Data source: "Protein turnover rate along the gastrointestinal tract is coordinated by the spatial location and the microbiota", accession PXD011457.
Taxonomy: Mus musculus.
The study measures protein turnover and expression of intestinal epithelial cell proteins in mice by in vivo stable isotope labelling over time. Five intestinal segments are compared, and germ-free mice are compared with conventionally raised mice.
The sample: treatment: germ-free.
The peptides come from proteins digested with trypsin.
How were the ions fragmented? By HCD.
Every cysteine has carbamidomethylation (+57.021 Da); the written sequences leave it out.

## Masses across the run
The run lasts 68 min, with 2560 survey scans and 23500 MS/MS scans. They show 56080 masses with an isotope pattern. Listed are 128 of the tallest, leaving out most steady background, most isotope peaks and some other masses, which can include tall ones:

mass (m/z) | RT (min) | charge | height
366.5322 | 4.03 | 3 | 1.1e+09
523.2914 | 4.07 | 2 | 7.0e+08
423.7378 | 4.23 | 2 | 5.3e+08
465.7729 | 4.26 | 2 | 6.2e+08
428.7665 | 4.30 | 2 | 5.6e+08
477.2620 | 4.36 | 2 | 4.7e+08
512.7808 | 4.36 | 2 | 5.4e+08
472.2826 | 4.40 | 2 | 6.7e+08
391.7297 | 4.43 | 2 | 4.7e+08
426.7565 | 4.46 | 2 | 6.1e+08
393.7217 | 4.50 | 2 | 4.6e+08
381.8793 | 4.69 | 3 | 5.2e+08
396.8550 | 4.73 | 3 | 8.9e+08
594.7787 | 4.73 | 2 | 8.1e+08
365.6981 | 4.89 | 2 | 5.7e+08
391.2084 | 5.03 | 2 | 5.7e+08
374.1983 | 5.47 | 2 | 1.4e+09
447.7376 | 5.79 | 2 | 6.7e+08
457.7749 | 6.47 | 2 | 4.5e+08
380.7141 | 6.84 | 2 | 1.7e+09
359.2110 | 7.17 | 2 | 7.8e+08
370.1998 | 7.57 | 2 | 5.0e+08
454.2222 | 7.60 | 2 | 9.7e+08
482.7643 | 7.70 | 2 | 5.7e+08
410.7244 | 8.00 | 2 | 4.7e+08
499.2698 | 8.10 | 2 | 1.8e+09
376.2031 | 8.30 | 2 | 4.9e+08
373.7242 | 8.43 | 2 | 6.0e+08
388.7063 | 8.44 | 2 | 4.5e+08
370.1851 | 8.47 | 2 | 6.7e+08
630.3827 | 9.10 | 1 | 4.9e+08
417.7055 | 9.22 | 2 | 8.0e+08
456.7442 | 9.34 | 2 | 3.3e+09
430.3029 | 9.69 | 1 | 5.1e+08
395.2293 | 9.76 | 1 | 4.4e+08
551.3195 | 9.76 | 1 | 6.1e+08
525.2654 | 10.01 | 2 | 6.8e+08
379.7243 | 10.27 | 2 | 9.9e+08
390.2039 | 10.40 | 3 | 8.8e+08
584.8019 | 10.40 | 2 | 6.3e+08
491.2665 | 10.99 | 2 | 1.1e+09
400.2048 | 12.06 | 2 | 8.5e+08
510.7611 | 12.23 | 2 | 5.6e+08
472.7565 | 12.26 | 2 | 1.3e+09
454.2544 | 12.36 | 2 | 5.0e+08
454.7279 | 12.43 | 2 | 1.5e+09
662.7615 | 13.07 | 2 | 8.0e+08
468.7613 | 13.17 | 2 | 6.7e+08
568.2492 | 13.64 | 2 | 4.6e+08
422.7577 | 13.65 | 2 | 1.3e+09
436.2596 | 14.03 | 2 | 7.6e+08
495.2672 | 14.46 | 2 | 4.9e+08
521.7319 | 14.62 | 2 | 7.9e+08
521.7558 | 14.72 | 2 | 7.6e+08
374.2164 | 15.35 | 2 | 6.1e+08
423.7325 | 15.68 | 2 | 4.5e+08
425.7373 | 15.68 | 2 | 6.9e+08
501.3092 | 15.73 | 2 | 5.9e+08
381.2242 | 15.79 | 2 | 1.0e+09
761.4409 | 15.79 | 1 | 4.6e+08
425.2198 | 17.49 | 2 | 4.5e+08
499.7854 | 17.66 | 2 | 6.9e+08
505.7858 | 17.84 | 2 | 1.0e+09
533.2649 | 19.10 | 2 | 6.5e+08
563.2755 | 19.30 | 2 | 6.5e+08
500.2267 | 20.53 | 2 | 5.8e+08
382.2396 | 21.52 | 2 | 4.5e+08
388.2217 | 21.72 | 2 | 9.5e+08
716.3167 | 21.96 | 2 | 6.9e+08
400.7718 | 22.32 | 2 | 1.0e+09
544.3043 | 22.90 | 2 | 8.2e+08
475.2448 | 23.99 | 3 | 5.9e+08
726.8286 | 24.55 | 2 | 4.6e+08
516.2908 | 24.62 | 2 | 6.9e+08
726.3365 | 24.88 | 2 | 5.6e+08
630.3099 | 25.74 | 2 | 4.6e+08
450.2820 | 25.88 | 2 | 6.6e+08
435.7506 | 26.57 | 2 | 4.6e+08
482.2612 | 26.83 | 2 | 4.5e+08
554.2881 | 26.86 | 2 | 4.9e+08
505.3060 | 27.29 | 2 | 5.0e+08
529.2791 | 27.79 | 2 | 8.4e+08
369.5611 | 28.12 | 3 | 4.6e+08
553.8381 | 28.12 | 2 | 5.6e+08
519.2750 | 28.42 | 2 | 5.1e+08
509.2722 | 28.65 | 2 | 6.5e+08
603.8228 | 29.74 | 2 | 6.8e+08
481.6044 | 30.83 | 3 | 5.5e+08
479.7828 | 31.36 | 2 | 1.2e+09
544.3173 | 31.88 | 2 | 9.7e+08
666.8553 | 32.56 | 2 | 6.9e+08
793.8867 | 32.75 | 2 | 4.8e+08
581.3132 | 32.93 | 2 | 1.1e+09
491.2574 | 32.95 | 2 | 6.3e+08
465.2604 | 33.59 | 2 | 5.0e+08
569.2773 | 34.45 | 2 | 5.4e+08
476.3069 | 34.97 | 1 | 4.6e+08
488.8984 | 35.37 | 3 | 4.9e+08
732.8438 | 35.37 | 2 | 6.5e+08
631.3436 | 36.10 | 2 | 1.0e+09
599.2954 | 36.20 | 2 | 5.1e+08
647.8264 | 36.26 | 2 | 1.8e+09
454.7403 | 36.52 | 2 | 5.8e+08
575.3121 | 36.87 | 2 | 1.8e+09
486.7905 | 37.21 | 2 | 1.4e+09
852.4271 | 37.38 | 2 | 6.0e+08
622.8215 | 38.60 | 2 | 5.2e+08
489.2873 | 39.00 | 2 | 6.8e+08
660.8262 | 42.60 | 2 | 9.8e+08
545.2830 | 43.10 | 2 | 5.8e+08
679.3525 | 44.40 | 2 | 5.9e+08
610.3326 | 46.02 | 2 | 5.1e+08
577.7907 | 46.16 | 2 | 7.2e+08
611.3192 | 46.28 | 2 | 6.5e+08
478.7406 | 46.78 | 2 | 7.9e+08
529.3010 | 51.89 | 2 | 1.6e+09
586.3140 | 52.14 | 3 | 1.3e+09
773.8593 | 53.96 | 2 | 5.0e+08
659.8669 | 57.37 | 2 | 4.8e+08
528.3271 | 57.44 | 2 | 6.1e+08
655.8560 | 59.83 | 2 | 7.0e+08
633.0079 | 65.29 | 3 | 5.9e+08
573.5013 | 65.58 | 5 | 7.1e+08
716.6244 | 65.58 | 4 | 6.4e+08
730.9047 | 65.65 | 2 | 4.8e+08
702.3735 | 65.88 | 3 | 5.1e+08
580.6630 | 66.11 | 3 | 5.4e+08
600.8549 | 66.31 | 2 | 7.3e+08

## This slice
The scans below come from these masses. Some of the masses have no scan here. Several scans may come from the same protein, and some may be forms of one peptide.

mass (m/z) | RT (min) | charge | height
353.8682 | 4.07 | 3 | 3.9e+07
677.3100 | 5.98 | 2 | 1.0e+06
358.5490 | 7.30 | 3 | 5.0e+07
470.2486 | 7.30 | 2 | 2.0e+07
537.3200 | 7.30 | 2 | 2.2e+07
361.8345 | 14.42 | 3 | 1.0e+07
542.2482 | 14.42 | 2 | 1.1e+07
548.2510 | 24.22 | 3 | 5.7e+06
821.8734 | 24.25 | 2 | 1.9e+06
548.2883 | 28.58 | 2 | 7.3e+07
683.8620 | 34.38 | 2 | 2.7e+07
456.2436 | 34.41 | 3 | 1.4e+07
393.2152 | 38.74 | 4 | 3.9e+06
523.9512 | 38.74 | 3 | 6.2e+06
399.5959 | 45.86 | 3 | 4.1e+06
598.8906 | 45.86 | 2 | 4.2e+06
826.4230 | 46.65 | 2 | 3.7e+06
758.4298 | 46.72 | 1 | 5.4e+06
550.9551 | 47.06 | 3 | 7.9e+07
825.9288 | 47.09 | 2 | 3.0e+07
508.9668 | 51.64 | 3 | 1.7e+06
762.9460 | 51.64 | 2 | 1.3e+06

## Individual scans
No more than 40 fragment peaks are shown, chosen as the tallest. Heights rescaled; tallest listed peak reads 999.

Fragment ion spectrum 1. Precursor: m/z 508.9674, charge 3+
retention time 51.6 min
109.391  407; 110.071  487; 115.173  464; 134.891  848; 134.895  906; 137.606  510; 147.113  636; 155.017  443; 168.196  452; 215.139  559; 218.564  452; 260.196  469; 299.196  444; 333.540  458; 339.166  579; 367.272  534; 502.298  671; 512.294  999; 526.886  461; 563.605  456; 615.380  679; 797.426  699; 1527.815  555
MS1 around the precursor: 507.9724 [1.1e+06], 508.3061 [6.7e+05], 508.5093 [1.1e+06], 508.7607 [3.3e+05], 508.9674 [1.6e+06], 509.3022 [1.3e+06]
Ions assigned:
147.113,y1
260.196,y2
502.298,y4
615.380,y5
512.294,b4
797.426,b7
First choice: LRQNLDGLLNQLK (prob. 99%)

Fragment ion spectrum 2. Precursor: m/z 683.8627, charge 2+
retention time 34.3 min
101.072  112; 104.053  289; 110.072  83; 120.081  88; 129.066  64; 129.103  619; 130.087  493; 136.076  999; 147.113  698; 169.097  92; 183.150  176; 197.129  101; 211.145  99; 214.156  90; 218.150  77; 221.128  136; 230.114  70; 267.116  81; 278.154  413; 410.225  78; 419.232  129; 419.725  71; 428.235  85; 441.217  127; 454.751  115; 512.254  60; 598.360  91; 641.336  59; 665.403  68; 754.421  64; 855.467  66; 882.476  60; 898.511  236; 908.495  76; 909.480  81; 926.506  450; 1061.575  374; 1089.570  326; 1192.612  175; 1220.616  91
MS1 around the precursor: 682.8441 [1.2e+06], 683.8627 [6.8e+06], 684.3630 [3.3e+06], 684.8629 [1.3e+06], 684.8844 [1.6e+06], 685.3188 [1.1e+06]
Ions assigned:
147.113,y1
278.154,y2
441.217,y3
512.254,y4
641.336,b5
754.421,b6
855.467,b7
428.235,b7^2
926.506,b8
1089.570,b9
1220.616,b10
129.103,y1-H2O
130.087,y1-NH3
419.232,b7-H2O^2
419.725,b7-NH3^2
908.495,b8-H2O
909.480,b8-NH3
454.751,b8-H2O^2
101.072,a1
214.156,a2
898.511,a8
1061.575,a9
1192.612,a10
104.053,imm(M)
136.076,imm(Y)
First choice: QIDRQLTAYMK (prob. 99%)

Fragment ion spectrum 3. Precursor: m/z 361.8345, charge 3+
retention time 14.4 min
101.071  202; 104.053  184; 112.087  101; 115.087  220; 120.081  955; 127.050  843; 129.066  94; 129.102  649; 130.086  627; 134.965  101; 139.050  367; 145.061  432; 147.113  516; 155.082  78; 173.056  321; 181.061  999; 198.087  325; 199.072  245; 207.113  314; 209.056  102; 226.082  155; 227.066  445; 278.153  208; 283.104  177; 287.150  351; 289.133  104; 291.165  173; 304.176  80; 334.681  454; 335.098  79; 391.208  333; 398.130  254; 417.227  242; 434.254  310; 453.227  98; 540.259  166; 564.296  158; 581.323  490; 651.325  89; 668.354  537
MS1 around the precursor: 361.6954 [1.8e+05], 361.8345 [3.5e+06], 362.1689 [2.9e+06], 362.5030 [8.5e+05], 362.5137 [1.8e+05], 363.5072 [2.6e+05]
Ions assigned:
147.113,y1
278.153,y2
434.254,y3
581.323,y4
291.165,y4^2
668.354,y5
334.681,y5^2
129.102,y1-H2O
130.086,y1-NH3
417.227,y3-NH3
564.296,y4-NH3
651.325,y5-NH3
226.082,b2-H2O
227.066,b2-NH3
283.104,b3-H2O
398.130,b4-H2O
101.071,a1
145.061,internal-DG-CO
173.056,internal-DG
304.176,internal-FR
391.208,internal-SFR
104.053,imm(M)
112.087,imm(R-NH3)
120.081,imm(F)
First choice: QDGDSFRMK (prob. 99%)

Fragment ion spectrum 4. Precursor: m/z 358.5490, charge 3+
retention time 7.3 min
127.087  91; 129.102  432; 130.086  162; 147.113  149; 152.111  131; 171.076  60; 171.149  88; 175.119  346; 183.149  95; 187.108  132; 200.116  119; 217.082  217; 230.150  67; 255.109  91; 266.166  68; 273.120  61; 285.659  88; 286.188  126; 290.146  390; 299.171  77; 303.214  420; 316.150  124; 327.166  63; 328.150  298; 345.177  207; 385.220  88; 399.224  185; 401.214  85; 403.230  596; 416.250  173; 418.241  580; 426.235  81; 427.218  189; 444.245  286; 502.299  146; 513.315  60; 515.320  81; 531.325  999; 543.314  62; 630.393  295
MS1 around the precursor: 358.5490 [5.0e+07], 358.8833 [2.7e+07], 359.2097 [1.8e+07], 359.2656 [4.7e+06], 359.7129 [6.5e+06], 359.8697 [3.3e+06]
Ions assigned:
147.113,y1
303.214,y2
152.111,y2^2
418.241,y3
531.325,y4
266.166,y4^2
630.393,y5
230.150,b2
345.177,b3
444.245,b4
543.314,b5
129.102,y1-H2O
130.086,y1-NH3
286.188,y2-NH3
401.214,y3-NH3
513.315,y4-H2O
327.166,b3-H2O
328.150,b3-NH3
426.235,b4-H2O
427.218,b4-NH3
416.250,a4
515.320,a5
217.082,internal-TD
316.150,internal-TDV
385.220,internal-IDR
First choice: KTDVVIDRK (prob. 99%)

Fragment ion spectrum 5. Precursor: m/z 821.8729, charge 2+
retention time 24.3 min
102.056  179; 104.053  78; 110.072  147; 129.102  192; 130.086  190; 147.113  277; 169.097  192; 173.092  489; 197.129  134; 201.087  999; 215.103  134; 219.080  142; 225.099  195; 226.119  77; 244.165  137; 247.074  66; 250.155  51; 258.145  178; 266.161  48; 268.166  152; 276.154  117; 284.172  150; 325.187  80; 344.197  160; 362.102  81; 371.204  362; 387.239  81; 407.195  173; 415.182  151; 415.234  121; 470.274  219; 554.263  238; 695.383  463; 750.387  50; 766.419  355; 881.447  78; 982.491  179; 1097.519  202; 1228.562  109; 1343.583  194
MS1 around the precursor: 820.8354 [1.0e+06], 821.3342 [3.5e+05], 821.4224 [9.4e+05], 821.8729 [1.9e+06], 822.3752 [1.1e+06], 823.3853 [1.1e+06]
Ions assigned:
147.113,y1
284.172,y2
371.204,y3
470.274,y4
695.383,y6
766.419,y7
881.447,y8
982.491,y9
1097.519,y10
1228.562,y11
1343.583,y12
201.087,b2
415.182,b4
129.102,y1-H2O
130.086,y1-NH3
266.161,y2-H2O
173.092,a2
169.097,internal-AP
215.103,internal-VD
219.080,internal-DM-CO
225.099,internal-SH
226.119,internal-PQ
247.074,internal-DM
325.187,internal-PQV
362.102,internal-DMD
102.056,imm(E)
104.053,imm(M)
110.072,imm(H)
First choice: AEVDMDTDAPQVSHK (prob. 99%)

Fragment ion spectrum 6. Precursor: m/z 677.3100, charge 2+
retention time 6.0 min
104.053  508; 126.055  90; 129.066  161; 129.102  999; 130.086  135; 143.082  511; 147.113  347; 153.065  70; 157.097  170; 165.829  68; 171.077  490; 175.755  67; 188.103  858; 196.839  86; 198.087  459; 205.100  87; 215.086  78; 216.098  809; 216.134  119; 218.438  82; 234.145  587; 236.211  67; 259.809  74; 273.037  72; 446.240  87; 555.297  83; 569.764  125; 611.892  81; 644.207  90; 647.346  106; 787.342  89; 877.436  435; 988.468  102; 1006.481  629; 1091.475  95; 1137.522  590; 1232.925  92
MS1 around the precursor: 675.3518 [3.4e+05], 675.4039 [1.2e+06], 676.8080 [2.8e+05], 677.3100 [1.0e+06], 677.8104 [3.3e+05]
Ions assigned:
147.113,y1
234.145,y2
647.346,y5
877.436,y7
1006.481,y8
1137.522,y9
216.098,b2
129.102,y1-H2O
130.086,y1-NH3
216.134,y2-H2O
988.468,y8-H2O
198.087,b2-H2O
188.103,a2
104.053,imm(M)
First choice: NTMETERQESK picked at isotope +1 (prob. 99%)

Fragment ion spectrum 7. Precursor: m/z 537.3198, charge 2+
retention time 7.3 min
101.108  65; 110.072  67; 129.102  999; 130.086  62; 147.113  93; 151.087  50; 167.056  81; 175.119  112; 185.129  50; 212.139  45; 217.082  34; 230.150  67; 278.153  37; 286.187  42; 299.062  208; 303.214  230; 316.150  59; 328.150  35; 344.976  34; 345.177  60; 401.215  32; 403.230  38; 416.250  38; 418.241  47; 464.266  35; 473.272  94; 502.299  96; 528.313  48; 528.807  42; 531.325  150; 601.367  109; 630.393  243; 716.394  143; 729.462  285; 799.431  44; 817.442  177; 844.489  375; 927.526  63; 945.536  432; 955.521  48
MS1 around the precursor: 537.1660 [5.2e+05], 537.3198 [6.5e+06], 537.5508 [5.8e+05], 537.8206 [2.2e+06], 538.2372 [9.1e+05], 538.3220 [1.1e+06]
Same neutral mass as scan 4, in a different charge state and at about the same time. The peaks in common include that scan's b2, b3, y1, y2, y3, y4 and y5.
Ions assigned:
147.113,y1
303.214,y2
418.241,y3
531.325,y4
630.393,y5
729.462,y6
844.489,y7
945.536,y8
473.272,y8^2
230.150,b2
345.177,b3
927.526,b8
464.266,b8^2
129.102,y1-H2O
130.086,y1-NH3
286.187,y2-NH3
401.215,y3-NH3
212.139,b2-H2O
328.150,b3-NH3
101.108,a1
528.313,precursor-H2O^2
528.807,precursor-NH3^2
217.082,internal-TD
316.150,internal-TDV
First choice: KTDVVIDRK (prob. 99%)

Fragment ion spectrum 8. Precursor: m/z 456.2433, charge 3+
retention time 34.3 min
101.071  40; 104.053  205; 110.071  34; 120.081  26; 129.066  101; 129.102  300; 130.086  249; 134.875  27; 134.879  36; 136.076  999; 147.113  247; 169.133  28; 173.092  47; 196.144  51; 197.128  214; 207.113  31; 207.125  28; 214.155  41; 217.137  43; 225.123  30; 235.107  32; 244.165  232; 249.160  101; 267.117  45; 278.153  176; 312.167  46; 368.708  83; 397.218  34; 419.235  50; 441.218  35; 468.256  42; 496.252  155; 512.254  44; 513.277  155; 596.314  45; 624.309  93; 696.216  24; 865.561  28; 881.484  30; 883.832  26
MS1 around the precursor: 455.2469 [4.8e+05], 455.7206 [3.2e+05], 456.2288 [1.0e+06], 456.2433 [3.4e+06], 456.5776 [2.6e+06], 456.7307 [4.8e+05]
The same neutral mass as scan 2, in a different charge state and at about the same time. The peaks in common include scan 2's y1, y2, y3 and y4.
Ions assigned:
147.113,y1
278.153,y2
441.218,y3
512.254,y4
513.277,b4
129.102,y1-H2O
130.086,y1-NH3
225.123,b2-NH3
496.252,b4-NH3
624.309,b5-NH3
312.167,b5-H2O^2
368.708,b6-H2O^2
419.235,b7-H2O^2
101.071,a1
214.155,a2
173.092,internal-TA
207.113,internal-AY-CO
235.107,internal-AY
104.053,imm(M)
136.076,imm(Y)
First choice: QIDRQLTAYMK (prob. 99%)

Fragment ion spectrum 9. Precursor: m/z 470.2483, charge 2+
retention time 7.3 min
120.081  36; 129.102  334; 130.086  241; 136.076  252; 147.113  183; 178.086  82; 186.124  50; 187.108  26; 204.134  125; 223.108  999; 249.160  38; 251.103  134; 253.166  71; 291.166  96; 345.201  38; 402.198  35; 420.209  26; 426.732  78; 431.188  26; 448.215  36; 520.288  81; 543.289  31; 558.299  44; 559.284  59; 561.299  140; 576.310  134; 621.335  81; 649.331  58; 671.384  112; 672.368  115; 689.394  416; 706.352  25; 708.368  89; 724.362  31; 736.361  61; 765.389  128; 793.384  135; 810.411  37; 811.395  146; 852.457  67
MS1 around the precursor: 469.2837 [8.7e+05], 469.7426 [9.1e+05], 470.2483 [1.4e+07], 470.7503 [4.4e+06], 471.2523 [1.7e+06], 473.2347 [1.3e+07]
Ions assigned:
147.113,y1
204.134,y2
291.166,y3
420.209,y4
576.310,y5
689.394,y6
345.201,y6^2
852.457,y7
426.732,y7^2
251.103,b2
520.288,b4
649.331,b5
736.361,b6
793.384,b7
129.102,y1-H2O
130.086,y1-NH3
186.124,y2-H2O
187.108,y2-NH3
402.198,y4-H2O
558.299,y5-H2O
559.284,y5-NH3
671.384,y6-H2O
672.368,y6-NH3
223.108,a2
621.335,a5
708.368,a6
765.389,a7
136.076,imm(Y)
First choice: SYIRESGK (prob. 99%)

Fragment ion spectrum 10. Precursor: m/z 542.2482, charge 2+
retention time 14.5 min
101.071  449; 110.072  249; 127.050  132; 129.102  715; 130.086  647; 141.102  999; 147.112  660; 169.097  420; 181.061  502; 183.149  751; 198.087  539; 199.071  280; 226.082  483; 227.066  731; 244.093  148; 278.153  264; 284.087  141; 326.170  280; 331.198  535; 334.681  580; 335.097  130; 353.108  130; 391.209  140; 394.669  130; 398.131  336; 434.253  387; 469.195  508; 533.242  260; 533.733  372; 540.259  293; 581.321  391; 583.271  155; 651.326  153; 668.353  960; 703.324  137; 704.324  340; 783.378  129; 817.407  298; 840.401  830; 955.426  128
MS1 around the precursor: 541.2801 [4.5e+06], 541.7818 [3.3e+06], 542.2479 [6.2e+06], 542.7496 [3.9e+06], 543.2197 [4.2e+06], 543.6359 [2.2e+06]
The same neutral mass as scan 3, in a different charge state and at about the same time. Shared peaks include scan 3's y1, y2, y3, y4, y5 and y5^2.
Ions assigned:
147.112,y1
278.153,y2
434.253,y3
581.321,y4
668.353,y5
334.681,y5^2
783.378,y6
840.401,y7
955.426,y8
244.093,b2
469.195,b8^2
129.102,y1-H2O
130.086,y1-NH3
651.326,y5-NH3
326.170,y5-NH3^2
226.082,b2-H2O
227.066,b2-NH3
284.087,b3-NH3
398.131,b4-H2O
394.669,b7-H2O^2
101.071,a1
533.242,precursor-H2O^2
533.733,precursor-NH3^2
391.209,internal-SFR
First choice: QDGDSFRMK (prob. 99%)

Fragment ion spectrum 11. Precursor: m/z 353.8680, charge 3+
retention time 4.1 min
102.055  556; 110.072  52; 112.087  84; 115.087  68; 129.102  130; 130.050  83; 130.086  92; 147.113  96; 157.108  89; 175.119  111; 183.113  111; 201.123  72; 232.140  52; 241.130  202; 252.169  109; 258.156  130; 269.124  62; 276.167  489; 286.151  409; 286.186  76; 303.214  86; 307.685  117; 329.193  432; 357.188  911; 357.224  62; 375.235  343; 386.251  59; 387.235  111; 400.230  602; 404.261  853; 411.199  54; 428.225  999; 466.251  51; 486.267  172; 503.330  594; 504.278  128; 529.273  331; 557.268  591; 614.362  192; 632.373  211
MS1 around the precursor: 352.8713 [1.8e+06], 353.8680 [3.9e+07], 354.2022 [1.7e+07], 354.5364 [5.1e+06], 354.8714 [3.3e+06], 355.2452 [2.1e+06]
Ions assigned:
147.113,y1
303.214,y2
404.261,y3
503.330,y4
252.169,y4^2
632.373,y5
286.151,b2
357.188,b3
428.225,b4
557.268,b5
129.102,y1-H2O
130.086,y1-NH3
286.186,y2-NH3
386.251,y3-H2O
387.235,y3-NH3
614.362,y5-H2O
307.685,y5-H2O^2
269.124,b2-NH3
411.199,b4-NH3
258.156,a2
329.193,a3
400.230,a4
529.273,a5
183.113,internal-VT-H2O
201.123,internal-VT
357.224,internal-VTR
486.267,internal-EVTR
102.055,imm(E)
112.087,imm(R-NH3)
First choice: REAAEVTRK (prob. 99%)

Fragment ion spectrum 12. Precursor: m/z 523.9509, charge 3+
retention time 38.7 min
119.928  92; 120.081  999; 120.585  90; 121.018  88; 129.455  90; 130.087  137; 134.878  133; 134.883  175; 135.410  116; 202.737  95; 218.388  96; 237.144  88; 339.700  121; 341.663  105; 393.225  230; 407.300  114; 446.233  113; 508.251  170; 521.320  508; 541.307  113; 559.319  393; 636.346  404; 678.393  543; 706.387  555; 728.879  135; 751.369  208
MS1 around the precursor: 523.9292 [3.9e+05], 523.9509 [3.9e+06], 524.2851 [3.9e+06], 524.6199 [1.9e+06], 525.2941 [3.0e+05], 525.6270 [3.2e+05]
Ions assigned:
521.320,y4
636.346,y5
751.369,y6
728.879,y12^2
559.319,b5
706.387,b6
130.087,y1-NH3
541.307,b5-H2O
678.393,a6
446.233,internal-TRTS
120.081,imm(F)
First choice: ITRTSFLDDAFRK (prob. 99%)

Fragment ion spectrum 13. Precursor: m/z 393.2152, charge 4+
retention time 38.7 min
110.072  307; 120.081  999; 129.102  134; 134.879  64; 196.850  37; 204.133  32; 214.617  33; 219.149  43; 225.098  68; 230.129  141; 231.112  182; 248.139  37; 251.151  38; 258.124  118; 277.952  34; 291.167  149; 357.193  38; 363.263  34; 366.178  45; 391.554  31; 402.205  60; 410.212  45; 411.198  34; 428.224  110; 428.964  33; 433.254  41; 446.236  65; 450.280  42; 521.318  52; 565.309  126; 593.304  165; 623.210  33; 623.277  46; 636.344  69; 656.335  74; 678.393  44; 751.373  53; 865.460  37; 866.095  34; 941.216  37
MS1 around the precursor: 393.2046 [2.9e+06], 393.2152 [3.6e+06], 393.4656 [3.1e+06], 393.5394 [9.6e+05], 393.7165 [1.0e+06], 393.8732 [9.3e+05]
Same neutral mass as scan 12, in a different charge state and at about the same time. Shared peaks include scan 12's y4, y5 and y6.
Ions assigned:
450.280,y3
521.318,y4
636.344,y5
751.373,y6
129.102,y1-H2O
433.254,y3-NH3
446.236,internal-TRTS
120.081,imm(F)
First choice: ITRTSFLDDAFRK (prob. 90%)

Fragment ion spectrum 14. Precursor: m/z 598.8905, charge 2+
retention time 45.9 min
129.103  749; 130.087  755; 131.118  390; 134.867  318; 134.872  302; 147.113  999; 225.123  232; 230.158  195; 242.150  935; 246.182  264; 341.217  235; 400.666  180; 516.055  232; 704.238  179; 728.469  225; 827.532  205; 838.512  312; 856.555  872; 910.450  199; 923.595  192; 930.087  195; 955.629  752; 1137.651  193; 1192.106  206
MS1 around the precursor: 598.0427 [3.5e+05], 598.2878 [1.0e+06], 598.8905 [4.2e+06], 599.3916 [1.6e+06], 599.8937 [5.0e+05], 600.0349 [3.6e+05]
Ions assigned:
147.113,y1
246.182,y2
856.555,y7
955.629,y8
242.150,b2
341.217,b3
838.512,b7
129.103,y1-H2O
130.087,y1-NH3
225.123,b2-NH3
First choice: LQVLLRDIVK (prob. 99%)

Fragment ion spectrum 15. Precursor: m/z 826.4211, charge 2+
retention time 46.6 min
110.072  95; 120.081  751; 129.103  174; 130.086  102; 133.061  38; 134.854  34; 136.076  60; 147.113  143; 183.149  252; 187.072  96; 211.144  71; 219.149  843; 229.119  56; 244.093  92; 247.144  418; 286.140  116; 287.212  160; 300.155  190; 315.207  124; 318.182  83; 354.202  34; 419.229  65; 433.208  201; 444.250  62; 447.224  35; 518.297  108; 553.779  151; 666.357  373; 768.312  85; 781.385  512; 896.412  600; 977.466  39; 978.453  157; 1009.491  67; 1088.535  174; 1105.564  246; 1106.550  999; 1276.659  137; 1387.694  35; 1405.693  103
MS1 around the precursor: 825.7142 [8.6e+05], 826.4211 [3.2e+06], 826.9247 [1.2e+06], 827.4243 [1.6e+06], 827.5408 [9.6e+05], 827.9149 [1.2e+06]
Ions assigned:
147.113,y1
666.357,y5
781.385,y6
896.412,y7
1009.491,y8
1106.550,y9
553.779,y9^2
1276.659,y11
1405.693,y12
247.144,b2
433.208,b4
129.103,y1-H2O
130.086,y1-NH3
1088.535,y9-H2O
1387.694,y12-H2O
219.149,a2
183.149,internal-LP-CO
187.072,internal-EG
211.144,internal-LP
229.119,internal-VE
286.140,internal-VEG
300.155,internal-EGL
120.081,imm(F)
First choice: FVEGLPIN[Deamidated]DFSREK (prob. 99%)

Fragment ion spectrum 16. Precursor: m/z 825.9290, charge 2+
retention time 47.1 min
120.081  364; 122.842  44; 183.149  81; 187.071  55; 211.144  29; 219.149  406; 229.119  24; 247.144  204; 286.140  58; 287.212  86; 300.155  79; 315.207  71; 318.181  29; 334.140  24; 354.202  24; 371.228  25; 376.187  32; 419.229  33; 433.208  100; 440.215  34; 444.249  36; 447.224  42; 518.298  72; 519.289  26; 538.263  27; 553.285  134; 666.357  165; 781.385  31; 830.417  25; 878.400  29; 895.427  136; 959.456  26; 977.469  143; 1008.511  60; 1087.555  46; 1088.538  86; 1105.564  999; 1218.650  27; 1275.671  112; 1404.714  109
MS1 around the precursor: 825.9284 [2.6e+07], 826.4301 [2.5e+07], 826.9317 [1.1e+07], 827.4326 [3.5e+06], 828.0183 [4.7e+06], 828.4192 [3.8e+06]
Relative to scan 15, this peptide measures about 0.98 Da lighter. Recurring here: scan 15's b2, b4, y5 and y6. Moved by the same mass, divided by the ion's charge: that scan's y7 to 895.427, y8 to 1008.511, y9 to 1105.564, y9^2 to 553.285, y11 to 1275.671.
Ions assigned:
519.289,y4
666.357,y5
781.385,y6
895.427,y7
1008.511,y8
1105.564,y9
553.285,y9^2
1218.650,y10
1275.671,y11
1404.714,y12
247.144,b2
376.187,b3
433.208,b4
878.400,y7-NH3
1087.555,y9-H2O
1088.538,y9-NH3
219.149,a2
183.149,internal-LP-CO
187.071,internal-EG
211.144,internal-LP
229.119,internal-VE
286.140,internal-VEG
300.155,internal-EGL
440.215,internal-PIND
120.081,imm(F)
First choice: FVEGLPINDFSREK (prob. 99%)

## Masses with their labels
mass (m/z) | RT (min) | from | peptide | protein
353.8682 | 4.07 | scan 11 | REAAEVTRK | Dync1h1
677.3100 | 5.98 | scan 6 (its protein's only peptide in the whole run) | NTMETERQESK picked at isotope +1 | Golgb1 (rests on one peptide)
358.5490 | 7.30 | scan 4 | KTDVVIDRK | Nmes1
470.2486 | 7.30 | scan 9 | SYIRESGK | Dync1h1
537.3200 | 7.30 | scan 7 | KTDVVIDRK | Nmes1
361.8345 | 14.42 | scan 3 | QDGDSFRMK | Dync1h1
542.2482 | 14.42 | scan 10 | QDGDSFRMK | Dync1h1
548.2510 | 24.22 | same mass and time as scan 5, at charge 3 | AEVDMDTDAPQVSHK | Dync1h1
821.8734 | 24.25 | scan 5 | AEVDMDTDAPQVSHK | Dync1h1
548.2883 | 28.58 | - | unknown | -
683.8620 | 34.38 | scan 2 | QIDRQLTAYMK | Dync1h1
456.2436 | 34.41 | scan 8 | QIDRQLTAYMK | Dync1h1
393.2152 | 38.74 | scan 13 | ITRTSFLDDAFRK | Dync1h1
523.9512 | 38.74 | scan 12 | ITRTSFLDDAFRK | Dync1h1
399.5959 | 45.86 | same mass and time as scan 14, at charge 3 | LQVLLRDIVK | Dync1h1
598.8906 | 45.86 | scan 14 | LQVLLRDIVK | Dync1h1
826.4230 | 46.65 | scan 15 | FVEGLPIN[Deamidated]DFSREK | Mdh1
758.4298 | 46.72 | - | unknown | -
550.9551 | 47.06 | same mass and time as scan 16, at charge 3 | FVEGLPINDFSREK | Mdh1
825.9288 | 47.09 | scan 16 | FVEGLPINDFSREK | Mdh1
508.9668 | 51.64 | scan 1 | LRQNLDGLLNQLK | Dync1h1
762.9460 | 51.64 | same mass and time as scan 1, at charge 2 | LRQNLDGLLNQLK | Dync1h1

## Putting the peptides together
- Scans 1, 2, 3, 5, 8, 9, 10, 11, 12, 13 and 14: 8 peptides of Cytoplasmic dynein 1 heavy chain 1 (Dync1h1, Q9JHU4). These scans cover residues 161-168, 428-437, 651-661, 682-690, 932-946, 1357-1369, 3607-3619 and 3773-3781 of its 4644 residues.